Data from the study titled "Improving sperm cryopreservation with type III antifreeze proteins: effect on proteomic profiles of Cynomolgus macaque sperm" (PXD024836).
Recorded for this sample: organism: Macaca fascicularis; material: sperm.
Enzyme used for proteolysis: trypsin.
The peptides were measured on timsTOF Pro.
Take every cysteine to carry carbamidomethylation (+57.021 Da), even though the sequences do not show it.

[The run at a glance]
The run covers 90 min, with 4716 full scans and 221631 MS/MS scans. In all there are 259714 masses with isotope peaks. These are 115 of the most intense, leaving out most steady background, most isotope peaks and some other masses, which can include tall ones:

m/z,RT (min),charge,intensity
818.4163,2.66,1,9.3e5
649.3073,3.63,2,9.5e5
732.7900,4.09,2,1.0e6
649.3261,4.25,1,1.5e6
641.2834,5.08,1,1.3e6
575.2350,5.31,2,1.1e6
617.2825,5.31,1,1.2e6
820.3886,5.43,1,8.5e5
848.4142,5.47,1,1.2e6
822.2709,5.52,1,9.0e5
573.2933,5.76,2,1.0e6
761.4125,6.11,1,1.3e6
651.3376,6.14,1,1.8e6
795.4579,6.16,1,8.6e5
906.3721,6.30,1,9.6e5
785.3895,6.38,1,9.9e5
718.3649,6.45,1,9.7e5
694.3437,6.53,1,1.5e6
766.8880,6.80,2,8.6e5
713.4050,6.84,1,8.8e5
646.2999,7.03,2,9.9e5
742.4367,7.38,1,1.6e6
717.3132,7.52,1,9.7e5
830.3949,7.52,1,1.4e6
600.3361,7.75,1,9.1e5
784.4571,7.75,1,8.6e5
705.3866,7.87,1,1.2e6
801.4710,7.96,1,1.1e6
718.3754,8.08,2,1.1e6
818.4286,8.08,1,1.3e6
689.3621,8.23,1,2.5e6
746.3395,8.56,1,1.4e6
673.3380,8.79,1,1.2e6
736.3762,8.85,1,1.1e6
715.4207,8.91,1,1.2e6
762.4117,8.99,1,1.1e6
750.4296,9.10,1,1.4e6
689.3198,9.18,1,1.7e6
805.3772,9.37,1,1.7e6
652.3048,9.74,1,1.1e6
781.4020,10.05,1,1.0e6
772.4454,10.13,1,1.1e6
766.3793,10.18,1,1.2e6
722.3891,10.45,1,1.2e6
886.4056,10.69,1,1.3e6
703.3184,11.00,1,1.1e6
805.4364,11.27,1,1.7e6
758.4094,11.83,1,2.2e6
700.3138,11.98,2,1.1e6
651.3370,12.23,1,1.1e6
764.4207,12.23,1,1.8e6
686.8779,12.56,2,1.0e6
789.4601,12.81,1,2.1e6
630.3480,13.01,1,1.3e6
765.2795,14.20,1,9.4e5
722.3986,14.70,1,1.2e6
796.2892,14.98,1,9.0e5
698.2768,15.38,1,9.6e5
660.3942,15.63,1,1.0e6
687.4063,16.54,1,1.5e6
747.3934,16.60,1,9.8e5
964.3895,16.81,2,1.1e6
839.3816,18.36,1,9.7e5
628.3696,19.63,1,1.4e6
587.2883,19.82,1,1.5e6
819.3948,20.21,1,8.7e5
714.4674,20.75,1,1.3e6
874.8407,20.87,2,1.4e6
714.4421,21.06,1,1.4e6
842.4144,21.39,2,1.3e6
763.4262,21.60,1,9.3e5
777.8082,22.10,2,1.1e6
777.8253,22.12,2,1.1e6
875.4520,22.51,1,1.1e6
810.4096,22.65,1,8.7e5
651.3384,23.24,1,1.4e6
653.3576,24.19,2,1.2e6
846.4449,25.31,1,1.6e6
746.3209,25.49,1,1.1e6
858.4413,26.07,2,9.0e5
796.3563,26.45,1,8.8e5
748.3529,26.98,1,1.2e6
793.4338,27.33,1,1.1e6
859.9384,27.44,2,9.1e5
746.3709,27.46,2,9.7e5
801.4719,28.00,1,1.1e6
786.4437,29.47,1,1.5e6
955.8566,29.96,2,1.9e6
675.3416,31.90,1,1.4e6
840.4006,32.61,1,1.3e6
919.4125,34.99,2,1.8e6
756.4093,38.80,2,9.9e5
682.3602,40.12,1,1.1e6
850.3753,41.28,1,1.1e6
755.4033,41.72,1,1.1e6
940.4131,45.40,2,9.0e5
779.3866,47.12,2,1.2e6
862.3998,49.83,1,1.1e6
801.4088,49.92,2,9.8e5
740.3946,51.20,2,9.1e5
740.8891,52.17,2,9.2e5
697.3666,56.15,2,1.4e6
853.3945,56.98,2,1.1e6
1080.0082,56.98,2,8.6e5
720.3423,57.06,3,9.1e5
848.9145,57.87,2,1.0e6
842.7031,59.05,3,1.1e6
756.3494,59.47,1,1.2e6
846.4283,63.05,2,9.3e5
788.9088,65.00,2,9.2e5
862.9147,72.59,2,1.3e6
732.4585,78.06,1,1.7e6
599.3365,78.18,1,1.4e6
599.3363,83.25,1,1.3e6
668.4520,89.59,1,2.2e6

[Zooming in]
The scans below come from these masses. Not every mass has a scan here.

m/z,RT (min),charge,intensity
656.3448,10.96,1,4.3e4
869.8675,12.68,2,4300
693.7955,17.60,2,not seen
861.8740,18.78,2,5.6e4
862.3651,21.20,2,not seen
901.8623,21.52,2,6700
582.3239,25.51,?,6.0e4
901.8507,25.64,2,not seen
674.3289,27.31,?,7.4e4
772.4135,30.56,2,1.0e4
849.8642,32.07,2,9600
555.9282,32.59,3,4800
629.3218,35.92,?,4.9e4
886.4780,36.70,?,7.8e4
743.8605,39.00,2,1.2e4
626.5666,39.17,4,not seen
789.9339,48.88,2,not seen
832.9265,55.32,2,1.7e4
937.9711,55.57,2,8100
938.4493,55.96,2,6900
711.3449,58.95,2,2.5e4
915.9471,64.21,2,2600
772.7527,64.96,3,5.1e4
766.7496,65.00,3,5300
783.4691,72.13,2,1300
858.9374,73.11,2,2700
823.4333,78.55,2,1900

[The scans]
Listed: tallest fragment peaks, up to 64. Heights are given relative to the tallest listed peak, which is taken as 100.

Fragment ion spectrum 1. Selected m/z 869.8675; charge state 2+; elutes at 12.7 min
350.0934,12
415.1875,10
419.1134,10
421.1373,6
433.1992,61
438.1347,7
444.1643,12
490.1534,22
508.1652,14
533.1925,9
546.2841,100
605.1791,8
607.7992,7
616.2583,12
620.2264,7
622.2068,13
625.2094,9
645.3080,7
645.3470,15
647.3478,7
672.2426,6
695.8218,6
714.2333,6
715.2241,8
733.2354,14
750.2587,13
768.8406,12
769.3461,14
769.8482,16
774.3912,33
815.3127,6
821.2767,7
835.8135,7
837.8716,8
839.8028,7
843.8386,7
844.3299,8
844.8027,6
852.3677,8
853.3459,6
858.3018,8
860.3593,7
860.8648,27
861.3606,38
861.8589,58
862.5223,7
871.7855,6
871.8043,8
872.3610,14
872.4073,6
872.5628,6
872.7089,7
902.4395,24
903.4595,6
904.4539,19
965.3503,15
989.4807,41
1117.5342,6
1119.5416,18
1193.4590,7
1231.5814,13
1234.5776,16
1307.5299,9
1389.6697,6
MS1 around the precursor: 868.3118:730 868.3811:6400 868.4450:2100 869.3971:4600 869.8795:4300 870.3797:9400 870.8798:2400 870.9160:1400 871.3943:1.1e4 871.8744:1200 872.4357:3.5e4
Putative peptide: SDM[Oxidation]SANQSQEVLEER
Estimated probability: 99%
Other candidates: nothing close
Peaks accounted for: y3 +EER at 433.1992; y4 +L at 546.2841; y5 +V at 645.3470; y6 +E at 774.3912; y7 +Q at 902.4395; y8 +S at 989.4807; y9 +Q at 1117.5342; y10 +N at 1231.5814; y13++ +M[Oxidation]SA at 768.8406; b3 +SDM[Oxidation] at 350.0934; b5 +SA at 508.1652; b6 +N at 622.2068; b7 +Q at 750.2587; b9 +SQ at 965.3503; b11 +EV at 1193.4590; y3-H2O at 415.1875; b4-H2O at 419.1134; b5-CH4SO at 444.1643; b5-H2O at 490.1534; b6-NH3 at 605.1791; b7-NH3 at 733.2354; parent-CH4SO++ at 837.8716; parent-H2O++ at 860.8648; parent-NH3++ at 861.3606; DM[Oxidation]SA internal at 421.1373; y13++ isotope at 769.3461; y13++ 2nd isotope at 769.8482; parent-NH3++ isotope at 861.8589

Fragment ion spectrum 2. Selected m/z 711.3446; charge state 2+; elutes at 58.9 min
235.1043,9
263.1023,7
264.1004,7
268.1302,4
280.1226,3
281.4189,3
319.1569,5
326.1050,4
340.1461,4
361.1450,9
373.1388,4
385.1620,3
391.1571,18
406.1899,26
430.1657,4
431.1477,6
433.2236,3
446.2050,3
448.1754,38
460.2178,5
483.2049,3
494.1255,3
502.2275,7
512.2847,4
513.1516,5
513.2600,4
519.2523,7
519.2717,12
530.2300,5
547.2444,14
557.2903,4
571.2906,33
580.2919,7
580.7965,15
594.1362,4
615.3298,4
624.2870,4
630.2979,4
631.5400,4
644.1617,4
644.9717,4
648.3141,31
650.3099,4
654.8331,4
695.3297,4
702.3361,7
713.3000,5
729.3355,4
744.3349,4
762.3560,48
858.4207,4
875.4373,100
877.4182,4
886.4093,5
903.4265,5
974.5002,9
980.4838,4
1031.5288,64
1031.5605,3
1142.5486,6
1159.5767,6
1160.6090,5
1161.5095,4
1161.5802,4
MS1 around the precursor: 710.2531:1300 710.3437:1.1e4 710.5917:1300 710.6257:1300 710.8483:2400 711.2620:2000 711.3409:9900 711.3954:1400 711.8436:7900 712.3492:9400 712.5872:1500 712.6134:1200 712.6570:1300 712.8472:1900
Putative peptide: DFQGVLNELSGDK
Estimated probability: 99%
Other candidates: nothing close
Peaks accounted for: y3 +GDK at 319.1569; y4 +S at 406.1899; y5 +L at 519.2717; y6 +E at 648.3141; y7 +N at 762.3560; y8 +L at 875.4373; y9 +V at 974.5002; y10 +G at 1031.5288; y11 +Q at 1159.5767; y11++ at 580.2919; b2 +DF at 263.1023; b3 +Q at 391.1571; b4 +G at 448.1754; b5 +V at 547.2444; b8 +LNE at 903.4265; y6-H2O at 630.2979; y7-H2O at 744.3349; y8-NH3 at 858.4207; y11-H2O++ at 571.2906; b4-H2O at 430.1657; b4-NH3 at 431.1477; b11-H2O at 1142.5486; a2 at 235.1043; a5 at 519.2523; parent-H2O++ at 702.3361

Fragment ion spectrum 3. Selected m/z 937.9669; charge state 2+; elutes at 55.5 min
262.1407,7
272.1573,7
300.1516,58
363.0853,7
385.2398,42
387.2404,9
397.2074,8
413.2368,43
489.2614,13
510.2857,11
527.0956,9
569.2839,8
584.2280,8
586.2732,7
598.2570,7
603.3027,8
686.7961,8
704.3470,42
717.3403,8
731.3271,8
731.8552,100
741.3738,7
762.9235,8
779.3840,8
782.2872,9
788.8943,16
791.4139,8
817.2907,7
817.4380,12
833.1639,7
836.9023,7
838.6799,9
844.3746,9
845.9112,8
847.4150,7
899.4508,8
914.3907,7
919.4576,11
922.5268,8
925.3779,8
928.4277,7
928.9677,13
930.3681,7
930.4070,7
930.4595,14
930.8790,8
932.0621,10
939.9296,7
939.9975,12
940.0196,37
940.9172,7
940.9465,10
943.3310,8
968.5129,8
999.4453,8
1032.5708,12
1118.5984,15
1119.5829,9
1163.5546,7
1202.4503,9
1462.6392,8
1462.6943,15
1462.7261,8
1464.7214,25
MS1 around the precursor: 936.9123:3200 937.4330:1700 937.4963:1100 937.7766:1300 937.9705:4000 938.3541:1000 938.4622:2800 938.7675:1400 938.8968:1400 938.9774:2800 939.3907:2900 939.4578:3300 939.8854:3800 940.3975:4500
Putative peptide: ALDLPSCSLTLTNNLDK
Estimated probability: 99%
Other candidates: nothing close
Peaks accounted for: y2 +DK at 262.1407; y4 +NL at 489.2614; y5 +N at 603.3027; y6 +T at 704.3470; y7 +L at 817.4380; y10 +SLT at 1118.5984; y13 +PSC at 1462.7261; y13++ at 731.8552; y15++ +DL at 845.9112; b3 +ALD at 300.1516; b4 +L at 413.2368; b5 +P at 510.2857; b8 +SCS at 844.3746; y5-NH3 at 586.2732; y14-H2O++ at 779.3840; y15-H2O++ at 836.9023; a3 at 272.1573; a4 at 385.2398; parent-H2O++ at 928.9677

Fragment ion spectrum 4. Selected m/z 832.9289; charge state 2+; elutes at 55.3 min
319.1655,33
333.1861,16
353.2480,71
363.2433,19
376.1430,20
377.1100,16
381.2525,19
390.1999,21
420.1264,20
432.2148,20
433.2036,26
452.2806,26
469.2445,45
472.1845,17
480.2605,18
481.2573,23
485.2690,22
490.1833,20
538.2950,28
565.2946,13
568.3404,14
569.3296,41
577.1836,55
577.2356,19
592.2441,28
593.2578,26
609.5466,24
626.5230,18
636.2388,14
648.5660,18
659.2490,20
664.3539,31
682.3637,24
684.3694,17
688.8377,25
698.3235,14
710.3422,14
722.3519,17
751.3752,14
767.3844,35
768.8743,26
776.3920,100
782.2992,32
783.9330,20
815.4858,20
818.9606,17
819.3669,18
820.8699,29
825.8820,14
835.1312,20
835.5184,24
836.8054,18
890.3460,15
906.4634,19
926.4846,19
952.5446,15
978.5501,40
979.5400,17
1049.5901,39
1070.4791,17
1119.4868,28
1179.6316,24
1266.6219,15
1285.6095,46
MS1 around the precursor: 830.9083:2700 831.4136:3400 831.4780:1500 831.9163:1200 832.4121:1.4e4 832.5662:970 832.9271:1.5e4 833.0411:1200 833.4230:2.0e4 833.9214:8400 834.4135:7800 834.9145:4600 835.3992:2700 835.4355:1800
Putative peptide: IPGIAETGTWTYSLR
Estimated probability: 90%
Other candidates: nothing close
Peaks accounted for: y4 at 538.2950; y7 +TWT at 926.4846; y14++ at 776.3920; b4 at 381.2525; b5 +A at 452.2806; b7 +ET at 682.3637; y11-H2O at 1266.6219; y14-H2O++ at 767.3844; b4-H2O at 363.2433; b7-H2O at 664.3539

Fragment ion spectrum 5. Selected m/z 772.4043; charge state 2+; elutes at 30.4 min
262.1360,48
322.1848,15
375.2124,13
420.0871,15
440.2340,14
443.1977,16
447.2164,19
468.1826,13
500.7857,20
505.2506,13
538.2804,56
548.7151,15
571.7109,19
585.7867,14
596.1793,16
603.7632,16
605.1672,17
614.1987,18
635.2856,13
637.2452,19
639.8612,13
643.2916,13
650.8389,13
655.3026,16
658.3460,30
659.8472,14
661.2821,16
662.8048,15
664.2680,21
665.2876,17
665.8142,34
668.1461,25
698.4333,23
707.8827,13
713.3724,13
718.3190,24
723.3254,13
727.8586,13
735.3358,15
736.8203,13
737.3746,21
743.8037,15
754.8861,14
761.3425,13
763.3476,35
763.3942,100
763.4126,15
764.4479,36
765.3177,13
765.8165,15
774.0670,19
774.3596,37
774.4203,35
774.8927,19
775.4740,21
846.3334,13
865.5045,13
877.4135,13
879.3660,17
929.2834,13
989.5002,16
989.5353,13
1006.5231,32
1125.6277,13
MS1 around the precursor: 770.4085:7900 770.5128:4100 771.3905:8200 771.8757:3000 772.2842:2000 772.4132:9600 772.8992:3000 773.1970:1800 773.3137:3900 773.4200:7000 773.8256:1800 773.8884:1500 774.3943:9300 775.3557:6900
Putative peptide: EVSNNHVLIYLDK
Estimated probability: 98%
Other candidates: nothing close
Peaks accounted for: y2 +DK at 262.1360; y4 +YL at 538.2804; y6 +LI at 764.4479; y8++ +HV at 500.7857; y11++ +SNN at 658.3460; y12++ +V at 707.8827; b8++ at 447.2164; b9 +I at 1006.5231; b6-NH3 at 664.2680; b9-NH3 at 989.5002; parent-H2O++ at 763.3942

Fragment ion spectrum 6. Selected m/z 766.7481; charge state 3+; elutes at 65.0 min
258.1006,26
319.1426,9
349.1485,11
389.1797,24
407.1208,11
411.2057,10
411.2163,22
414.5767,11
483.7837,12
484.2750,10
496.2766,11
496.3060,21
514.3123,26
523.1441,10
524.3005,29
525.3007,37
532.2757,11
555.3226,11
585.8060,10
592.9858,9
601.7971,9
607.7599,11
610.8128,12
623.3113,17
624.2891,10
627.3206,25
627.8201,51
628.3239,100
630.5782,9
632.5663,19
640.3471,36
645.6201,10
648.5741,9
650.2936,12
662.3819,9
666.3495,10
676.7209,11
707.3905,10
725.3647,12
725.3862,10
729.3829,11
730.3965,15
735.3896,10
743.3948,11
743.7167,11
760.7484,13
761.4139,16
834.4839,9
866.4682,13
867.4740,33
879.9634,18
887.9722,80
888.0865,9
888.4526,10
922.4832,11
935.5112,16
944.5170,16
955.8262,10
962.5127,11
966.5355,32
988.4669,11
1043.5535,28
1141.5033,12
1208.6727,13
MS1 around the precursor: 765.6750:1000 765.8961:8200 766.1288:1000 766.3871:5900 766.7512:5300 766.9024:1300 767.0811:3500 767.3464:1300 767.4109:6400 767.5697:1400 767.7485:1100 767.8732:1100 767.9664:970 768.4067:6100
Putative peptide: LVT[Dehydrated]DLPNVQQEIVNIHNTLR
Estimated probability: 55%
Other candidates: LVTD[Dehydrated]LPNVQQEIVNIHNTLR (prob. 35%)
Peaks accounted for (best match): y5 at 640.3471; y7 +NI at 867.4740; y8 +V at 966.5355; y8++ at 483.7837; y10 +EI at 1208.6727; y15++ at 887.9722; y16++ +L at 944.5170; y18++ +T[Dehydrated]D at 1043.5535; b4 at 411.2163; b5 +L at 524.3005; b7 +PN at 735.3896; b8 +V at 834.4839; b9 +Q at 962.5127; y5-NH3 at 623.3113; y16-H2O++ at 935.5112; a5 at 496.3060; parent-H2O+++ at 760.7484

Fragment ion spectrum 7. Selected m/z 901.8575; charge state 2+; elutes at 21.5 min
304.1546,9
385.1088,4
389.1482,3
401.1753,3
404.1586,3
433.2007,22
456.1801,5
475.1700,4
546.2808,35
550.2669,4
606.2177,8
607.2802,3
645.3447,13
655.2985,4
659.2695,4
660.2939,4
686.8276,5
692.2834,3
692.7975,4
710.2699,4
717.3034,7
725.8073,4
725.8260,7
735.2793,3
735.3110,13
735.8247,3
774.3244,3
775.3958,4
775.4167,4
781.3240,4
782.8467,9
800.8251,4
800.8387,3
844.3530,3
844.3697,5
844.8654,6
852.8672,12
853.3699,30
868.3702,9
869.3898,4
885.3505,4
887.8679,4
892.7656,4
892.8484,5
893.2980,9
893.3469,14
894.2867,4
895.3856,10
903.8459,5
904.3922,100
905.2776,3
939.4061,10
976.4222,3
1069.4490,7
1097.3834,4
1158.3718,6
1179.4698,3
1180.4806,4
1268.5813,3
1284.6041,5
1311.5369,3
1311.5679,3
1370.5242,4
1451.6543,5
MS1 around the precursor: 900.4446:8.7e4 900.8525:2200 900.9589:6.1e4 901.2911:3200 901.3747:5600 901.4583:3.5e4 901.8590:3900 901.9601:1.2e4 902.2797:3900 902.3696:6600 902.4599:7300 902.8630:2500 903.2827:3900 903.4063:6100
Relative to scan 1, the neutral mass is about 63.98 Da heavier. Recurring here: that scan's y3, y4 and y5. Shifted by that mass, divided by the ion's charge: scan 1's y13++ to 800.8387.
Putative peptide: SDMSANQS[Phospho]QEVLEER
Estimated probability: 98%
Other candidates: nothing close
Peaks accounted for: y2 +ER at 304.1546; y3 +E at 433.2007; y4 +L at 546.2808; y5 +V at 645.3447; y8 +S[Phospho]QE at 1069.4490; y10 +NQ at 1311.5679; y12++ +SA at 735.3110; y13++ +M at 800.8387; b6 at 606.2177; b10 at 1158.3718; b12 +VL at 1370.5242; y9-NH3 at 1180.4806; y9-H3PO4++ at 550.2669; y10-H3PO4++ at 607.2802; y11-H3PO4 at 1284.6041; parent-H3PO4++ at 852.8672; parent-H2O++ at 892.8484; parent-NH3++ at 893.3469; SANQ internal at 401.1753; MSAN internal at 404.1586

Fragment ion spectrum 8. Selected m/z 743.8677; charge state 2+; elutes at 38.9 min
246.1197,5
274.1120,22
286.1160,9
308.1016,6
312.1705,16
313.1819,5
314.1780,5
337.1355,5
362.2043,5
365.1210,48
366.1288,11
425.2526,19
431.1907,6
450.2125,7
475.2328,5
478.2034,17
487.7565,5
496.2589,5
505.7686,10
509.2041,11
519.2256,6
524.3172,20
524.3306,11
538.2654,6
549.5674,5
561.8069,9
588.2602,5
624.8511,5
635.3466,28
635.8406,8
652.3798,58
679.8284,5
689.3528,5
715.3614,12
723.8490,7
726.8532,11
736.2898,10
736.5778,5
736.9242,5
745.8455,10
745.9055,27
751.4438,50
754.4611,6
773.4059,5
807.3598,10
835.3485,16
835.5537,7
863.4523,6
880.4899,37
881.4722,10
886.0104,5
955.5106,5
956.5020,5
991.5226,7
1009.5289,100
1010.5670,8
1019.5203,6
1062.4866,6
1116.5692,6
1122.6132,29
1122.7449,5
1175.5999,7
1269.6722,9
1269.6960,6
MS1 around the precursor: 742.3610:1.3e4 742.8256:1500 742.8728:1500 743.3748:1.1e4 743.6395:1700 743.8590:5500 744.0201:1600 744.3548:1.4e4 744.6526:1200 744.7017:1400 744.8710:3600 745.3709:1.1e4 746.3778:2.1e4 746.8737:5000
Putative peptide: GCFIEEVQVLHR
Estimated probability: 99%
Other candidates: nothing close
Peaks accounted for: y2 +HR at 312.1705; y3 +L at 425.2526; y4 +V at 524.3306; y5 +Q at 652.3798; y6 +V at 751.4438; y7 +E at 880.4899; y8 +E at 1009.5289; y9 +I at 1122.6132; y9++ at 561.8069; y10 +F at 1269.6960; y10++ at 635.3466; y11++ +C at 715.3614; b3 +GCF at 365.1210; b4 +I at 478.2034; b6 +EE at 736.2898; b7 +V at 835.3485; b9 +QV at 1062.4866; b10 +L at 1175.5999; y7-NH3 at 863.4523; y8-H2O at 991.5226; y8-H2O++ at 496.2589; a3 at 337.1355; a4 at 450.2125; a7 at 807.3598; CF internal at 308.1016

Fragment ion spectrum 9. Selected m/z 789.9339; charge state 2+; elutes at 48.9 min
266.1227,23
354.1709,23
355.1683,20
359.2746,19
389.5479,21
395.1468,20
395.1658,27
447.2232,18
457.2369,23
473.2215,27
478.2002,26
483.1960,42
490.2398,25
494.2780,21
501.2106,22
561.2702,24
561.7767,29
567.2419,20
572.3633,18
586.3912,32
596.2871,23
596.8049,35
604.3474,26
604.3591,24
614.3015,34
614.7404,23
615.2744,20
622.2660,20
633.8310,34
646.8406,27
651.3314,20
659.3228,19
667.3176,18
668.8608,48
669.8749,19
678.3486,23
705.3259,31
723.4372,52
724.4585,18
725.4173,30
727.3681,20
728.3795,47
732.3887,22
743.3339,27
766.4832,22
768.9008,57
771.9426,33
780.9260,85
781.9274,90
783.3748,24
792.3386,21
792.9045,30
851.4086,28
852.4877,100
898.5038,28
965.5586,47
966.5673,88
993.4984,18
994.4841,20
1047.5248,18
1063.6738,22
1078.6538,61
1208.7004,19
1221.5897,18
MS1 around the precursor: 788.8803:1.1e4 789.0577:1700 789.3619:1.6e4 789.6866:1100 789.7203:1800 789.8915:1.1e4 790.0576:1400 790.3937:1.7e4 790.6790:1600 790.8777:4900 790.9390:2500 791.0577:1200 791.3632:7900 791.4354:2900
Putative peptide: ELEELLEHQVVLK
Estimated probability: 99%
Other candidates: nothing close
Peaks accounted for: y5 at 586.3912; y6 +H at 723.4372; y7 +E at 852.4877; y8 +L at 965.5586; y9 +L at 1078.6538; y10++ +E at 604.3591; y11++ +E at 668.8608; y12++ +L at 725.4173; b4 at 501.2106; b5 +L at 614.3015; b6 +L at 727.3681; b8 +EH at 993.4984; b9++ +Q at 561.2702; b3-H2O at 354.1709; b4-H2O at 483.1960; b5-H2O at 596.2871; b11-H2O++ at 651.3314; a4 at 473.2215; parent-H2O++ at 780.9260; EHQ internal at 395.1658; b9++ isotope at 561.7767

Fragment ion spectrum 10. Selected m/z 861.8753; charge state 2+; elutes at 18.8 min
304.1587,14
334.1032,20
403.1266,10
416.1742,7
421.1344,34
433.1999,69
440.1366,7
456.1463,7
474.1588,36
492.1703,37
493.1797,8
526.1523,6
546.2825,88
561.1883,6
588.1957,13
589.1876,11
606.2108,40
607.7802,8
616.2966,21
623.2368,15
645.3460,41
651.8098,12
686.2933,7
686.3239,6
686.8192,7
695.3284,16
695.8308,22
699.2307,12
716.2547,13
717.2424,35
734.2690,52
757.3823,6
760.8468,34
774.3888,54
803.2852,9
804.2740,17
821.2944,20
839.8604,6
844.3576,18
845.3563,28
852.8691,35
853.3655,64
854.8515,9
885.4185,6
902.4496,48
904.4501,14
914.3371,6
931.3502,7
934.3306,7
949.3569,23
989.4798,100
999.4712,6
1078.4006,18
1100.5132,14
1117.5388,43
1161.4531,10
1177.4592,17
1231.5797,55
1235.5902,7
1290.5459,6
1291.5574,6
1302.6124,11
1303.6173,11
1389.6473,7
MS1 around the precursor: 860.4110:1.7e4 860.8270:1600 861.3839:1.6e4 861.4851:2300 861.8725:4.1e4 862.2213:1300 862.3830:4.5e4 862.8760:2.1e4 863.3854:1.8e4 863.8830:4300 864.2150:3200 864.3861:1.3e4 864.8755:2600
Relative to scan 1, the neutral mass is about 15.98 Da lighter. Recurring here: scan 1's y3, y4, y5, y6, y7, y8, y9 and y10. Shifted by that mass: scan 1's b3 to 334.1032, b5 to 492.1703, b6 to 606.2108, b7 to 734.2690, b9 to 949.3569.
Putative peptide: SDMSANQSQEVLEER
Estimated probability: 99%
Other candidates: nothing close
Peaks accounted for: y2 +ER at 304.1587; y3 +E at 433.1999; y4 +L at 546.2825; y5 +V at 645.3460; y6 +E at 774.3888; y7 +Q at 902.4496; y8 +S at 989.4798; y9 +Q at 1117.5388; y10 +N at 1231.5797; y10++ at 616.2966; y11 +A at 1302.6124; y11++ at 651.8098; y12 +S at 1389.6473; y12++ at 695.3284; y13++ +M at 760.8468; b3 +SDM at 334.1032; b4 +S at 421.1344; b5 +A at 492.1703; b6 +N at 606.2108; b7 +Q at 734.2690; b8 +S at 821.2944; b9 +Q at 949.3569; b10 +E at 1078.4006; b11 +V at 1177.4592; b12 +L at 1290.5459; y3-NH3 at 416.1742; y7-NH3 at 885.4185; y9-NH3 at 1100.5132; y10-NH3++ at 607.7802; y12-H2O++ at 686.3239; y12-NH3++ at 686.8192; b4-H2O at 403.1266; b5-H2O at 474.1588; b6-NH3 at 589.1876; b7-H2O at 716.2547; b7-NH3 at 717.2424; b8-H2O at 803.2852; b8-NH3 at 804.2740; b9-H2O at 931.3502; parent-H2O++ at 852.8691; parent-NH3++ at 853.3655; y12++ isotope at 695.8308; b12 isotope at 1291.5574; y11 isotope at 1303.6173

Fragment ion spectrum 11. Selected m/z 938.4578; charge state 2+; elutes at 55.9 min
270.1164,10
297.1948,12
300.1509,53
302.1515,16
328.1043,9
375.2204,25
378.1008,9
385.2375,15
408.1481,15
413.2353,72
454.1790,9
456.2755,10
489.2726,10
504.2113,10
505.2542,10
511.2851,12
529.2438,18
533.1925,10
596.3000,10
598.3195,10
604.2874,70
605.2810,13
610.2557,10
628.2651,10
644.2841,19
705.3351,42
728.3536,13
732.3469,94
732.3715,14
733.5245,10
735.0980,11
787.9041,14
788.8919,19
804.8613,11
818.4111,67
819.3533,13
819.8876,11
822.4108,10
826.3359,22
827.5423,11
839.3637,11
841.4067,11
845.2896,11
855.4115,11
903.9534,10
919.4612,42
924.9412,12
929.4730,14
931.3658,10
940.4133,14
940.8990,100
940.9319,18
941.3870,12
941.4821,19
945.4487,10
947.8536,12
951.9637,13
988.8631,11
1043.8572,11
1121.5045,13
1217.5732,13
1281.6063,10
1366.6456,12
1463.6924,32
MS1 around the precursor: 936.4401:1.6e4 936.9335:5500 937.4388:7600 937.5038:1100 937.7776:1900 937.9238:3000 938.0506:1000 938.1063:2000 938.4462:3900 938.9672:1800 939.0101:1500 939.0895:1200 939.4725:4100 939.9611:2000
Compared with scan 3, the neutral mass is about 0.98 Da heavier. Recurring here: scan 3's b3 and b4. Shifted by that mass, divided by the ion's charge: scan 3's y5 to 604.2874, y6 to 705.3351, y7 to 818.4111, y13 to 1463.6924, y13++ to 732.3469.
Putative peptide: ALDLPSCSLTLTNN[Deamidated]LDK
Estimated probability: 65%
Other candidates: ALDLPSCSLTLTN[Deamidated]NLDK (prob. 30%)
Peaks accounted for (best match): y3 +LDK at 375.2204; y5 +NN[Deamidated] at 604.2874; y6 +T at 705.3351; y7 +L at 818.4111; y8 +T at 919.4612; y12 at 1366.6456; y13 +P at 1463.6924; y13++ at 732.3469; y14++ +L at 788.8919; b3 +ALD at 300.1509; b4 +L at 413.2353; a4 at 385.2375

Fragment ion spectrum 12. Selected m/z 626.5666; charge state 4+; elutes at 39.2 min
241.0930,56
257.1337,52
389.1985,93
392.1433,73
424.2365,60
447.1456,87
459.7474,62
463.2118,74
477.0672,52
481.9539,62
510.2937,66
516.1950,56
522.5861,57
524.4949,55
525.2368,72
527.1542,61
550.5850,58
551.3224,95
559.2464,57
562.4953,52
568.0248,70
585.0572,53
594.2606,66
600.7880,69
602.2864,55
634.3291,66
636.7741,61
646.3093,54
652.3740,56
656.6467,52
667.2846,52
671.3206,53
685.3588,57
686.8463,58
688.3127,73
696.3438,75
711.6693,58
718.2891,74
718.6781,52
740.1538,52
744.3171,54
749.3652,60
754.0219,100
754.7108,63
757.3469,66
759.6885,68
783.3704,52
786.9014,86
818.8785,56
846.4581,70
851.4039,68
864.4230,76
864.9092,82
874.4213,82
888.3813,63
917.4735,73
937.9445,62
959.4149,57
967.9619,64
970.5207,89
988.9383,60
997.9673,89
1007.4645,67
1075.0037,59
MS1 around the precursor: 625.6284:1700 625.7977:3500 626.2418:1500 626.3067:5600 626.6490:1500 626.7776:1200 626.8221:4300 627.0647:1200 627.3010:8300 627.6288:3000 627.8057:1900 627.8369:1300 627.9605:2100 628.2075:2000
Putative peptide: IIQFQFHEALCQAAGHTGPLHK
Estimated probability: 45%
Other candidates: something else (prob. 55%)
Peaks accounted for: y5 at 551.3224; y6 +T at 652.3740; y8 +GH at 846.4581; y19++ at 1075.0037; y10-H2O at 970.5207; y13-NH3++ at 686.8463; b12-H2O++ at 749.3652; b17-H2O++ at 967.9619

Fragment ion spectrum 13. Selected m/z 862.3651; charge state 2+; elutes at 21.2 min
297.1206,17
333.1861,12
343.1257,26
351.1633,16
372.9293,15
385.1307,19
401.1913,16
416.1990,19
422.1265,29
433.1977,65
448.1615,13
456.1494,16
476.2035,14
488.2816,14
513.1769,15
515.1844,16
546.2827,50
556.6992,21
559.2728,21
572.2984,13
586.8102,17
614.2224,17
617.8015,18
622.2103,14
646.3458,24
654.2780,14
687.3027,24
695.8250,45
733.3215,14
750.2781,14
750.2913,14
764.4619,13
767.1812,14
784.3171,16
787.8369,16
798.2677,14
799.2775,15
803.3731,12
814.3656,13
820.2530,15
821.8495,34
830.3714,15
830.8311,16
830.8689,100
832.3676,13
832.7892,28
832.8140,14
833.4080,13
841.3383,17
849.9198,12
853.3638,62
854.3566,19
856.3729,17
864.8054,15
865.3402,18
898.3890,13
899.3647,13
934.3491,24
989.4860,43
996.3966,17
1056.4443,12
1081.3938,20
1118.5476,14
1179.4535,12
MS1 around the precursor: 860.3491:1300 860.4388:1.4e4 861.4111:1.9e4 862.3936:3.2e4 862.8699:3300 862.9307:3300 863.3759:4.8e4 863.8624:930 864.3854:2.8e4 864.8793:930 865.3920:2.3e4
Putative peptide: SDMSAN[Deamidated]QSQEVLEER
Estimated probability: 15%
Other candidates: SDMSANQ[Deamidated]SQEVLEER (prob. 15%); something else (prob. 70%)
Peaks accounted for (best match): y3 +EER at 433.1977; y4 +L at 546.2827; y8 at 989.4860; y9++ +Q at 559.2728; y12++ +SAN[Deamidated] at 695.8250; y12-NH3++ at 687.3027; parent-H2O++ at 853.3638

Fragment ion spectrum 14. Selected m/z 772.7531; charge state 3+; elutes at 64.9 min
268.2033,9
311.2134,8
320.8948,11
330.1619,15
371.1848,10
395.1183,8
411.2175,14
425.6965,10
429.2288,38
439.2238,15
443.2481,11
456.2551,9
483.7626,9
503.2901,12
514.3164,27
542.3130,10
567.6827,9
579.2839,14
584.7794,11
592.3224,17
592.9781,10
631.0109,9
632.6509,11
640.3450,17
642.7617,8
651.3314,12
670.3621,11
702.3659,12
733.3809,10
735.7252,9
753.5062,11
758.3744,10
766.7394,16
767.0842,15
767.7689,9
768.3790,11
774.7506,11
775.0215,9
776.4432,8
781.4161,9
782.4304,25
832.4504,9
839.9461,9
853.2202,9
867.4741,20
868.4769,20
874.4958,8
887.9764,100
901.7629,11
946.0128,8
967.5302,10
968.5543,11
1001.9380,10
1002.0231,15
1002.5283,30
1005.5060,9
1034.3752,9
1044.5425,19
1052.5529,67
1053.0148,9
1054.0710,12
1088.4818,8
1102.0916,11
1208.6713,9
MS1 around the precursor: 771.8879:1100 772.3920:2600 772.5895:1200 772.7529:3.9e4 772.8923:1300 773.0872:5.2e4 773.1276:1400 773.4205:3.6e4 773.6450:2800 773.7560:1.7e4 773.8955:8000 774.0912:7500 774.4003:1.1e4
Putative peptide: LVTDLPNVQQEIVNIHNTLR
Estimated probability: 99%
Other candidates: nothing close
Peaks accounted for: y4 at 503.2901; y5 +H at 640.3450; y7 +NI at 867.4741; y10 +EIV at 1208.6713; y13++ +VQQ at 782.4304; y15++ +PN at 887.9764; y17++ +DL at 1002.0231; y18++ +T at 1052.5529; y19++ +V at 1102.0916; b4 at 429.2288; b5 +L at 542.3130; b4-H2O at 411.2175; a5 at 514.3164; parent-H2O+++ at 766.7394; parent-NH3+++ at 767.0842; TDL internal at 330.1619; PNVQ internal at 439.2238; y7 isotope at 868.4769; y17++ isotope at 1002.5283

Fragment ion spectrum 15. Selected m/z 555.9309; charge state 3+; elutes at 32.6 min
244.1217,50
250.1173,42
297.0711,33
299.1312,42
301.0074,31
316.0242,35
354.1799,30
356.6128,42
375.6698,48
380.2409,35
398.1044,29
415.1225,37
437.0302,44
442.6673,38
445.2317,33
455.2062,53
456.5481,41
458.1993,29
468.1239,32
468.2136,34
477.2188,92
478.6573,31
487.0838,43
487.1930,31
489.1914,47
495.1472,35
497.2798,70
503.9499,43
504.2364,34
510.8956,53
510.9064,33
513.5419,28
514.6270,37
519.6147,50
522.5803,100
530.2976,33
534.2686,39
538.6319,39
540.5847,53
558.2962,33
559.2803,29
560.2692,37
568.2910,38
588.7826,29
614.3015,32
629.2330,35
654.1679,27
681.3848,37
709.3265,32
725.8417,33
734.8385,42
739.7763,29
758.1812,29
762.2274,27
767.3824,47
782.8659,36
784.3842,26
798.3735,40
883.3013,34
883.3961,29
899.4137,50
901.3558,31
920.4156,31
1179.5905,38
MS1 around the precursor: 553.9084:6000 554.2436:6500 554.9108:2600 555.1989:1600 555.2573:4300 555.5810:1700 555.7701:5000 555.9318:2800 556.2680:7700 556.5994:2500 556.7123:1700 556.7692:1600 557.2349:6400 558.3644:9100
Putative peptide: TPCQLLADHANSPNK
Estimated probability: 35%
Other candidates: something else (prob. 65%)
Peaks accounted for: y4 at 445.2317; y5 +N at 559.2803; y7 +HA at 767.3824; y9++ +AD at 477.2188; y11 +LL at 1179.5905; y14++ +PCQ at 782.8659; b4 at 487.1930; b7 +LLA at 784.3842; b8 +D at 899.4137; y2-NH3 at 244.1217; y7-NH3++ at 375.6698; y9-H2O++ at 468.2136; y13-NH3++ at 725.8417

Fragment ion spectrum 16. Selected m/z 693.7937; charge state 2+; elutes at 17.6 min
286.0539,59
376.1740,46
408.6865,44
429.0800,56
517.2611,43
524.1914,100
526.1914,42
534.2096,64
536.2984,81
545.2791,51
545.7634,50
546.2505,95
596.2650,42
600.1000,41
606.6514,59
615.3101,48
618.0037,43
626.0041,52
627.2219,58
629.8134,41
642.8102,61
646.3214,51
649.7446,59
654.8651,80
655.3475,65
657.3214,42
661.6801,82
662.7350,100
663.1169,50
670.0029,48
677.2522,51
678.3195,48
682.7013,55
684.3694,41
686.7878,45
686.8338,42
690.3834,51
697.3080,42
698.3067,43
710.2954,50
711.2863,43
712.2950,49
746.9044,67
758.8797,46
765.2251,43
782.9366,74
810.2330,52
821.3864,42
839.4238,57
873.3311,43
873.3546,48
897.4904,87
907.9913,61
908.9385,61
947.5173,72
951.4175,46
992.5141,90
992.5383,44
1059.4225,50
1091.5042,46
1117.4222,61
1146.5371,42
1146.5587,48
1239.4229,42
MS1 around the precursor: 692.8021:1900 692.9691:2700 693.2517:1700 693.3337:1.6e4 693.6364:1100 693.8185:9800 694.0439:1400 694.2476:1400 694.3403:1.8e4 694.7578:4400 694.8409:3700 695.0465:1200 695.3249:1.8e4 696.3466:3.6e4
Putative peptide: VAVDEYSVGCCK
Estimated probability: 75%
Other candidates: something else (prob. 25%)
Peaks accounted for: y4 at 524.1914; y6 +SV at 710.2954; y7 +Y at 873.3546; y9 +DE at 1117.4222

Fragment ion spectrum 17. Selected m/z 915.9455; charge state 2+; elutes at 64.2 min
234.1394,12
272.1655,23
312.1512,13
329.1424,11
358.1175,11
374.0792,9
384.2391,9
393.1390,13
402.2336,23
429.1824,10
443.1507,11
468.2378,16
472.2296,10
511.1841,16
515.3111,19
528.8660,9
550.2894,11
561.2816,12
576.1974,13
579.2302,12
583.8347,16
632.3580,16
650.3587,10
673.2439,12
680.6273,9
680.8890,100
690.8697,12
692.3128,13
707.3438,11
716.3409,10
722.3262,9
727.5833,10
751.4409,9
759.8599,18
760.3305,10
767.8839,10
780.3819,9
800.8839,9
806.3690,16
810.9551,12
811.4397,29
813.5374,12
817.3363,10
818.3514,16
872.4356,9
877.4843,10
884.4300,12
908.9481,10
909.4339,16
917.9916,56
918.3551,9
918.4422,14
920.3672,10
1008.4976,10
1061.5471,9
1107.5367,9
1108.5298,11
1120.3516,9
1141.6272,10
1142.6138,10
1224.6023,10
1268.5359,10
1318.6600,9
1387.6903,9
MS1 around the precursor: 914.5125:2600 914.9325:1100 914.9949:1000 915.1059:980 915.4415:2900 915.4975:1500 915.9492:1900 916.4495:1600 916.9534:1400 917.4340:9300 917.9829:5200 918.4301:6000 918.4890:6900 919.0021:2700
Putative peptide: AACSADLQLALESLDPR as its M+1 isotope
Estimated probability: 25%
Other candidates: AACSADLQ[Deamidated]LALESLDPR (prob. 10%); something else (prob. 65%)
Peaks accounted for (best match): y10 at 1141.6272; b6 at 576.1974; b8 +LQ at 817.3363; y7-H2O at 811.4397

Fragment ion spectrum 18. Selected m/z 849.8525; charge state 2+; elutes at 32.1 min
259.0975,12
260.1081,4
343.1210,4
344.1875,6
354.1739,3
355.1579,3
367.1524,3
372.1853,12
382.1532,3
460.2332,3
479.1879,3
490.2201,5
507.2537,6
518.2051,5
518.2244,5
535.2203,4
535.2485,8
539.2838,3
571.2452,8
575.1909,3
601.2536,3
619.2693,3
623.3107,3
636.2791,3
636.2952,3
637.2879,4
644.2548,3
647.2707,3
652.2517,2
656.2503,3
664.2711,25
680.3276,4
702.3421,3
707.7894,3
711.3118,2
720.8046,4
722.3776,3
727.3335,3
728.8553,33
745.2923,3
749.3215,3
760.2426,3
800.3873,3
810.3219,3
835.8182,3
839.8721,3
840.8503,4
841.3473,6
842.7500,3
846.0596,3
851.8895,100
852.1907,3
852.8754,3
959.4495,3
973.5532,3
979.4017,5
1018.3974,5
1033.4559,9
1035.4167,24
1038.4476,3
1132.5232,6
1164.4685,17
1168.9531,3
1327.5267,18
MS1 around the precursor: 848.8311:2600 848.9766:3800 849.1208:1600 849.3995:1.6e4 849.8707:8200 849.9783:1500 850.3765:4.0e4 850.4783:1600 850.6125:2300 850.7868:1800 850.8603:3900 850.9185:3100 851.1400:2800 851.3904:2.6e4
Putative peptide: SGNIYEGQWEDNMR
Estimated probability: 90%
Other candidates: nothing close
Peaks accounted for: y4 at 535.2203; y5 +E at 664.2711; y8 +GQW at 1035.4167; y8++ at 518.2244; y9 +E at 1164.4685; y10 +Y at 1327.5267; y11++ +I at 720.8046; b3 +SGN at 259.0975; b4 +I at 372.1853; b5 +Y at 535.2485; y4-NH3 at 518.2051; y8-NH3 at 1018.3974; b4-H2O at 354.1739; b4-NH3 at 355.1579; b6-NH3 at 647.2707; a5 at 507.2537; parent-H2O++ at 840.8503; parent-NH3++ at 841.3473

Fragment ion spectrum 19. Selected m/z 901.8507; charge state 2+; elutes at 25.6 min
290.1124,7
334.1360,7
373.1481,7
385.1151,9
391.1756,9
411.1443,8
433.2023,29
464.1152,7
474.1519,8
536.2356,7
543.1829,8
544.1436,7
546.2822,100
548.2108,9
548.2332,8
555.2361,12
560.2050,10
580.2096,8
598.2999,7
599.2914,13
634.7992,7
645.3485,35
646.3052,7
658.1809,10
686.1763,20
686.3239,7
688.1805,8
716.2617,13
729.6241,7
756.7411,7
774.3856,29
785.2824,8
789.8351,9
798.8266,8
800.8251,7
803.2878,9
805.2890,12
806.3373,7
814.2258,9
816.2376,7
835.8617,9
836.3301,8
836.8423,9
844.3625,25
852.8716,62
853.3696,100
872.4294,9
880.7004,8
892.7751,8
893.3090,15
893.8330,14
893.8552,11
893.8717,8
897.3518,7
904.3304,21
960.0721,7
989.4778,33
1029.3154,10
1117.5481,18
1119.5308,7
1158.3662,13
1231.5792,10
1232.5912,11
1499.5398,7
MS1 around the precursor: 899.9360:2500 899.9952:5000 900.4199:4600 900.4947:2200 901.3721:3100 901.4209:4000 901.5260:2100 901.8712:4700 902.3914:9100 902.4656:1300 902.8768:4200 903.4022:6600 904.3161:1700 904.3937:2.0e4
The same precursor as scan 7, but 4 min later. A modification may sit on another residue here, which would move the fragments between the two sites. Recurring here: scan 7's b10, y3, y4, y5 and y13++.
Putative peptide: SDMS[Phospho]ANQSQEVLEER
Estimated probability: 90%
Other candidates: S[Phospho]DMSANQSQEVLEER (prob. 10%)
Peaks accounted for (best match): y3 +EER at 433.2023; y4 +L at 546.2822; y5 +V at 645.3485; y6 +E at 774.3856; y8 +SQ at 989.4778; y9 +Q at 1117.5481; y10 +N at 1231.5792; y13++ +MS[Phospho]A at 800.8251; b6 at 686.1763; b7 +Q at 814.2258; b9 +SQ at 1029.3154; b10 +E at 1158.3662; b13 +VLE at 1499.5398; y12-H3PO4++ at 686.3239; b5-H3PO4 at 474.1519; b7-H3PO4 at 716.2617; b8-H3PO4 at 803.2878; a6 at 658.1809; parent-H3PO4++ at 852.8716; parent-H3PO4++ isotope at 853.3696; y10 isotope at 1232.5912

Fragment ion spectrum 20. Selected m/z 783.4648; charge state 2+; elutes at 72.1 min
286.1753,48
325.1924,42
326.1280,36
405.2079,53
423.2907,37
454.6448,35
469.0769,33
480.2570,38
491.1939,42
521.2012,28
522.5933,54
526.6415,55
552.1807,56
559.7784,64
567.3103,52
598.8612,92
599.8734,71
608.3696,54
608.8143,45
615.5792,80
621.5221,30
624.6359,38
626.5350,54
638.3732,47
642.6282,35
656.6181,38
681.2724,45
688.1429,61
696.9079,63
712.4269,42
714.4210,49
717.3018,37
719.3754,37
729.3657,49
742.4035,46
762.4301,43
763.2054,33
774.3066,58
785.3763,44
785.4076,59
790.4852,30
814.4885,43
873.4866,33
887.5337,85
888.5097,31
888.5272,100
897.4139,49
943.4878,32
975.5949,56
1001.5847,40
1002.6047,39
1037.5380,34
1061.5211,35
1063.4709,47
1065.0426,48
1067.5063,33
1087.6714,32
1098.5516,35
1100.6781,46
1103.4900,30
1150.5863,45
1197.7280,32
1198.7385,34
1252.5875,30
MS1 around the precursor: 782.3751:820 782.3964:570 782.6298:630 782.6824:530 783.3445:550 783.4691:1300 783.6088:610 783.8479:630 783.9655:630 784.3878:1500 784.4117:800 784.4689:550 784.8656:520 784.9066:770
Putative peptide: IAANPVLPLVVFANK
Estimated probability: 60%
Other candidates: something else (prob. 40%)
Peaks accounted for: y7 at 790.4852; y8 +P at 887.5337; b11 at 1087.6714

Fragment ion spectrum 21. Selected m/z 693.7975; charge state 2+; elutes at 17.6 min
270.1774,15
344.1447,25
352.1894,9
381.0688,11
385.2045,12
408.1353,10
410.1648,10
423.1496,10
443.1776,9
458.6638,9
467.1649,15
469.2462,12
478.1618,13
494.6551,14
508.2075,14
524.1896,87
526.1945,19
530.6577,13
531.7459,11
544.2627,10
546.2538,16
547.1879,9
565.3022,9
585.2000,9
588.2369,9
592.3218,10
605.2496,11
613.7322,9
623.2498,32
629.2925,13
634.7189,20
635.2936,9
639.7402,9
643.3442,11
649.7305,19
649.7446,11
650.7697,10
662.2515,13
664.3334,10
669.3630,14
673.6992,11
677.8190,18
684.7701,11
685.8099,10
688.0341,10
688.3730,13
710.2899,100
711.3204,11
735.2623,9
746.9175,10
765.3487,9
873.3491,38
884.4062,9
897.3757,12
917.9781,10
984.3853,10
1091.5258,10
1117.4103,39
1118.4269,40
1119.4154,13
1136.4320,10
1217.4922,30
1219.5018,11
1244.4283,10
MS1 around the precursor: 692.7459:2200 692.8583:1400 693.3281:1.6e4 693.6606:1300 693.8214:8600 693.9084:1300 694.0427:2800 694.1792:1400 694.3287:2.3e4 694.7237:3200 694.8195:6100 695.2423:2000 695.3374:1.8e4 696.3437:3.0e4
Putative peptide: VAVDEYSVGCCK
Estimated probability: 99%
Other candidates: nothing close
Peaks accounted for: y3 +CCK at 467.1649; y4 +G at 524.1896; y5 +V at 623.2498; y6 +S at 710.2899; y7 +Y at 873.3491; y9 +DE at 1117.4103; b3 +VAV at 270.1774; b4 +D at 385.2045; y8-H2O at 984.3853; DEY internal at 408.1353

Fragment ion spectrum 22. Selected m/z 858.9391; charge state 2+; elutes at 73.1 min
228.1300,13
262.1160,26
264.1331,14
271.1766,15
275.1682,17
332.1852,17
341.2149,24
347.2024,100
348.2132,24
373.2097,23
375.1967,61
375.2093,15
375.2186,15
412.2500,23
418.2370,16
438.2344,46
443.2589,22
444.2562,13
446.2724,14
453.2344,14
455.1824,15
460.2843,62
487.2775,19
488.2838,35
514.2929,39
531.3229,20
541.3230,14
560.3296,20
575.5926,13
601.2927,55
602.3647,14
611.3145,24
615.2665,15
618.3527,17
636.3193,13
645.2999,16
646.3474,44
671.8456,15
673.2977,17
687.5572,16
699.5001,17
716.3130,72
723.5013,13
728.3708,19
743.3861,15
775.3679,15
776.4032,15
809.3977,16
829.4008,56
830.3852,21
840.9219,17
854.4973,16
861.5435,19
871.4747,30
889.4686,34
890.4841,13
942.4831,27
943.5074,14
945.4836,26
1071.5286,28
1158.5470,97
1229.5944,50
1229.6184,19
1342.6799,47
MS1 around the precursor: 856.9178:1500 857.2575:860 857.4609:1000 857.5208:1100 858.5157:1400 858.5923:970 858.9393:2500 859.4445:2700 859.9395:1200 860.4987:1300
Putative peptide: FGGLLASEILDYYQK
Estimated probability: 99%
Other candidates: nothing close
Peaks accounted for: y2 +QK at 275.1682; y3 +Y at 438.2344; y4 +Y at 601.2927; y5 +D at 716.3130; y6 +L at 829.4008; y7 +I at 942.4831; y8 +E at 1071.5286; y9 +S at 1158.5470; y10 +A at 1229.5944; y11 +L at 1342.6799; y11++ at 671.8456; y12++ +L at 728.3708; b3 +FGG at 262.1160; b4 +L at 375.1967; b5 +L at 488.2838; b7 +AS at 646.3474; y14-H2O++ at 776.4032; a4 at 347.2024; a5 at 460.2843; a7 at 618.3527; GGL internal at 228.1300; GGLL internal at 341.2149

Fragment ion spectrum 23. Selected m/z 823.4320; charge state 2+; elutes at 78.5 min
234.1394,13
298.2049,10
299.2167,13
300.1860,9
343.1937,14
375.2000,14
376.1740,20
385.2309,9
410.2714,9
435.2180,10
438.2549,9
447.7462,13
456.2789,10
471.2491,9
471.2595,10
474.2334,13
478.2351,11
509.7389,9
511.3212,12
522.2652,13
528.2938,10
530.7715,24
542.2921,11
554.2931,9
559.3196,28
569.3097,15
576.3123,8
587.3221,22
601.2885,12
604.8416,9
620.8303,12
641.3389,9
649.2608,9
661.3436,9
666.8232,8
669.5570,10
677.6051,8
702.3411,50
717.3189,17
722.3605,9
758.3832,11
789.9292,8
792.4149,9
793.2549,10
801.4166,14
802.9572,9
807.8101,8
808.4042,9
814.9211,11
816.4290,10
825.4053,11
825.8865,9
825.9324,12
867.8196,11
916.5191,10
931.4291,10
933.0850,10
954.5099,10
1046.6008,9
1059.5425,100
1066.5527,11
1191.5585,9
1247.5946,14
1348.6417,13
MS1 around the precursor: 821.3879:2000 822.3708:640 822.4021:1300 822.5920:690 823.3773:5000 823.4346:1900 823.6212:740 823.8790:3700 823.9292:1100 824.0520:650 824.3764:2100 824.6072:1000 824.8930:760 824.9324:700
Putative peptide: LALTGMPFLTGFYSK
Estimated probability: 90%
Other candidates: nothing close
Peaks accounted for: y2 +SK at 234.1394; y5 +GFY at 601.2885; y6 +T at 702.3411; y9 +PFL at 1059.5425; y11 +GM at 1247.5946; y12 +T at 1348.6417; b3 +LAL at 298.2049; b5 +TG at 456.2789; b6 +M at 587.3221; y13-H2O++ at 722.3605; y14-NH3++ at 758.3832; b6-H2O at 569.3097; a6 at 559.3196; parent-NH3++ at 814.9211; ALTG internal at 343.1937

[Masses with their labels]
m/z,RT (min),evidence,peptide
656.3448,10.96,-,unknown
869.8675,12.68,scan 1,SDM[Oxidation]SANQSQEVLEER
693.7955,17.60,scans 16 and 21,VAVDEYSVGCCK
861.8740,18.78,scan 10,SDMSANQSQEVLEER
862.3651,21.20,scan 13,SDMSAN[Deamidated]QSQEVLEER (only a guess)
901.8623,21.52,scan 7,SDMSANQS[Phospho]QEVLEER
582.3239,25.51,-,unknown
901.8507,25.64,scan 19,SDMS[Phospho]ANQSQEVLEER (site uncertain)
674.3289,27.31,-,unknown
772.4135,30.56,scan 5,EVSNNHVLIYLDK
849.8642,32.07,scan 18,SGNIYEGQWEDNMR
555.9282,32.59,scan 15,TPCQLLADHANSPNK (only a guess)
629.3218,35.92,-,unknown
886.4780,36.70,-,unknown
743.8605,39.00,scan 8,GCFIEEVQVLHR
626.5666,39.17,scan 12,IIQFQFHEALCQAAGHTGPLHK (only a guess)
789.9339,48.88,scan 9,ELEELLEHQVVLK
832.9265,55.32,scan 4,IPGIAETGTWTYSLR
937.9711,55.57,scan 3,ALDLPSCSLTLTNNLDK
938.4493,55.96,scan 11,ALDLPSCSLTLTNN[Deamidated]LDK (site uncertain)
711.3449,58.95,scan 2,DFQGVLNELSGDK
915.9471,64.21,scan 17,AACSADLQLALESLDPR as its M+1 isotope (only a guess)
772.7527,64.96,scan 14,LVTDLPNVQQEIVNIHNTLR
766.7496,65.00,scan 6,LVT[Dehydrated]DLPNVQQEIVNIHNTLR (site uncertain)
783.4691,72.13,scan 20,IAANPVLPLVVFANK (uncertain)
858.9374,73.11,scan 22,FGGLLASEILDYYQK
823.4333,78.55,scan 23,LALTGMPFLTGFYSK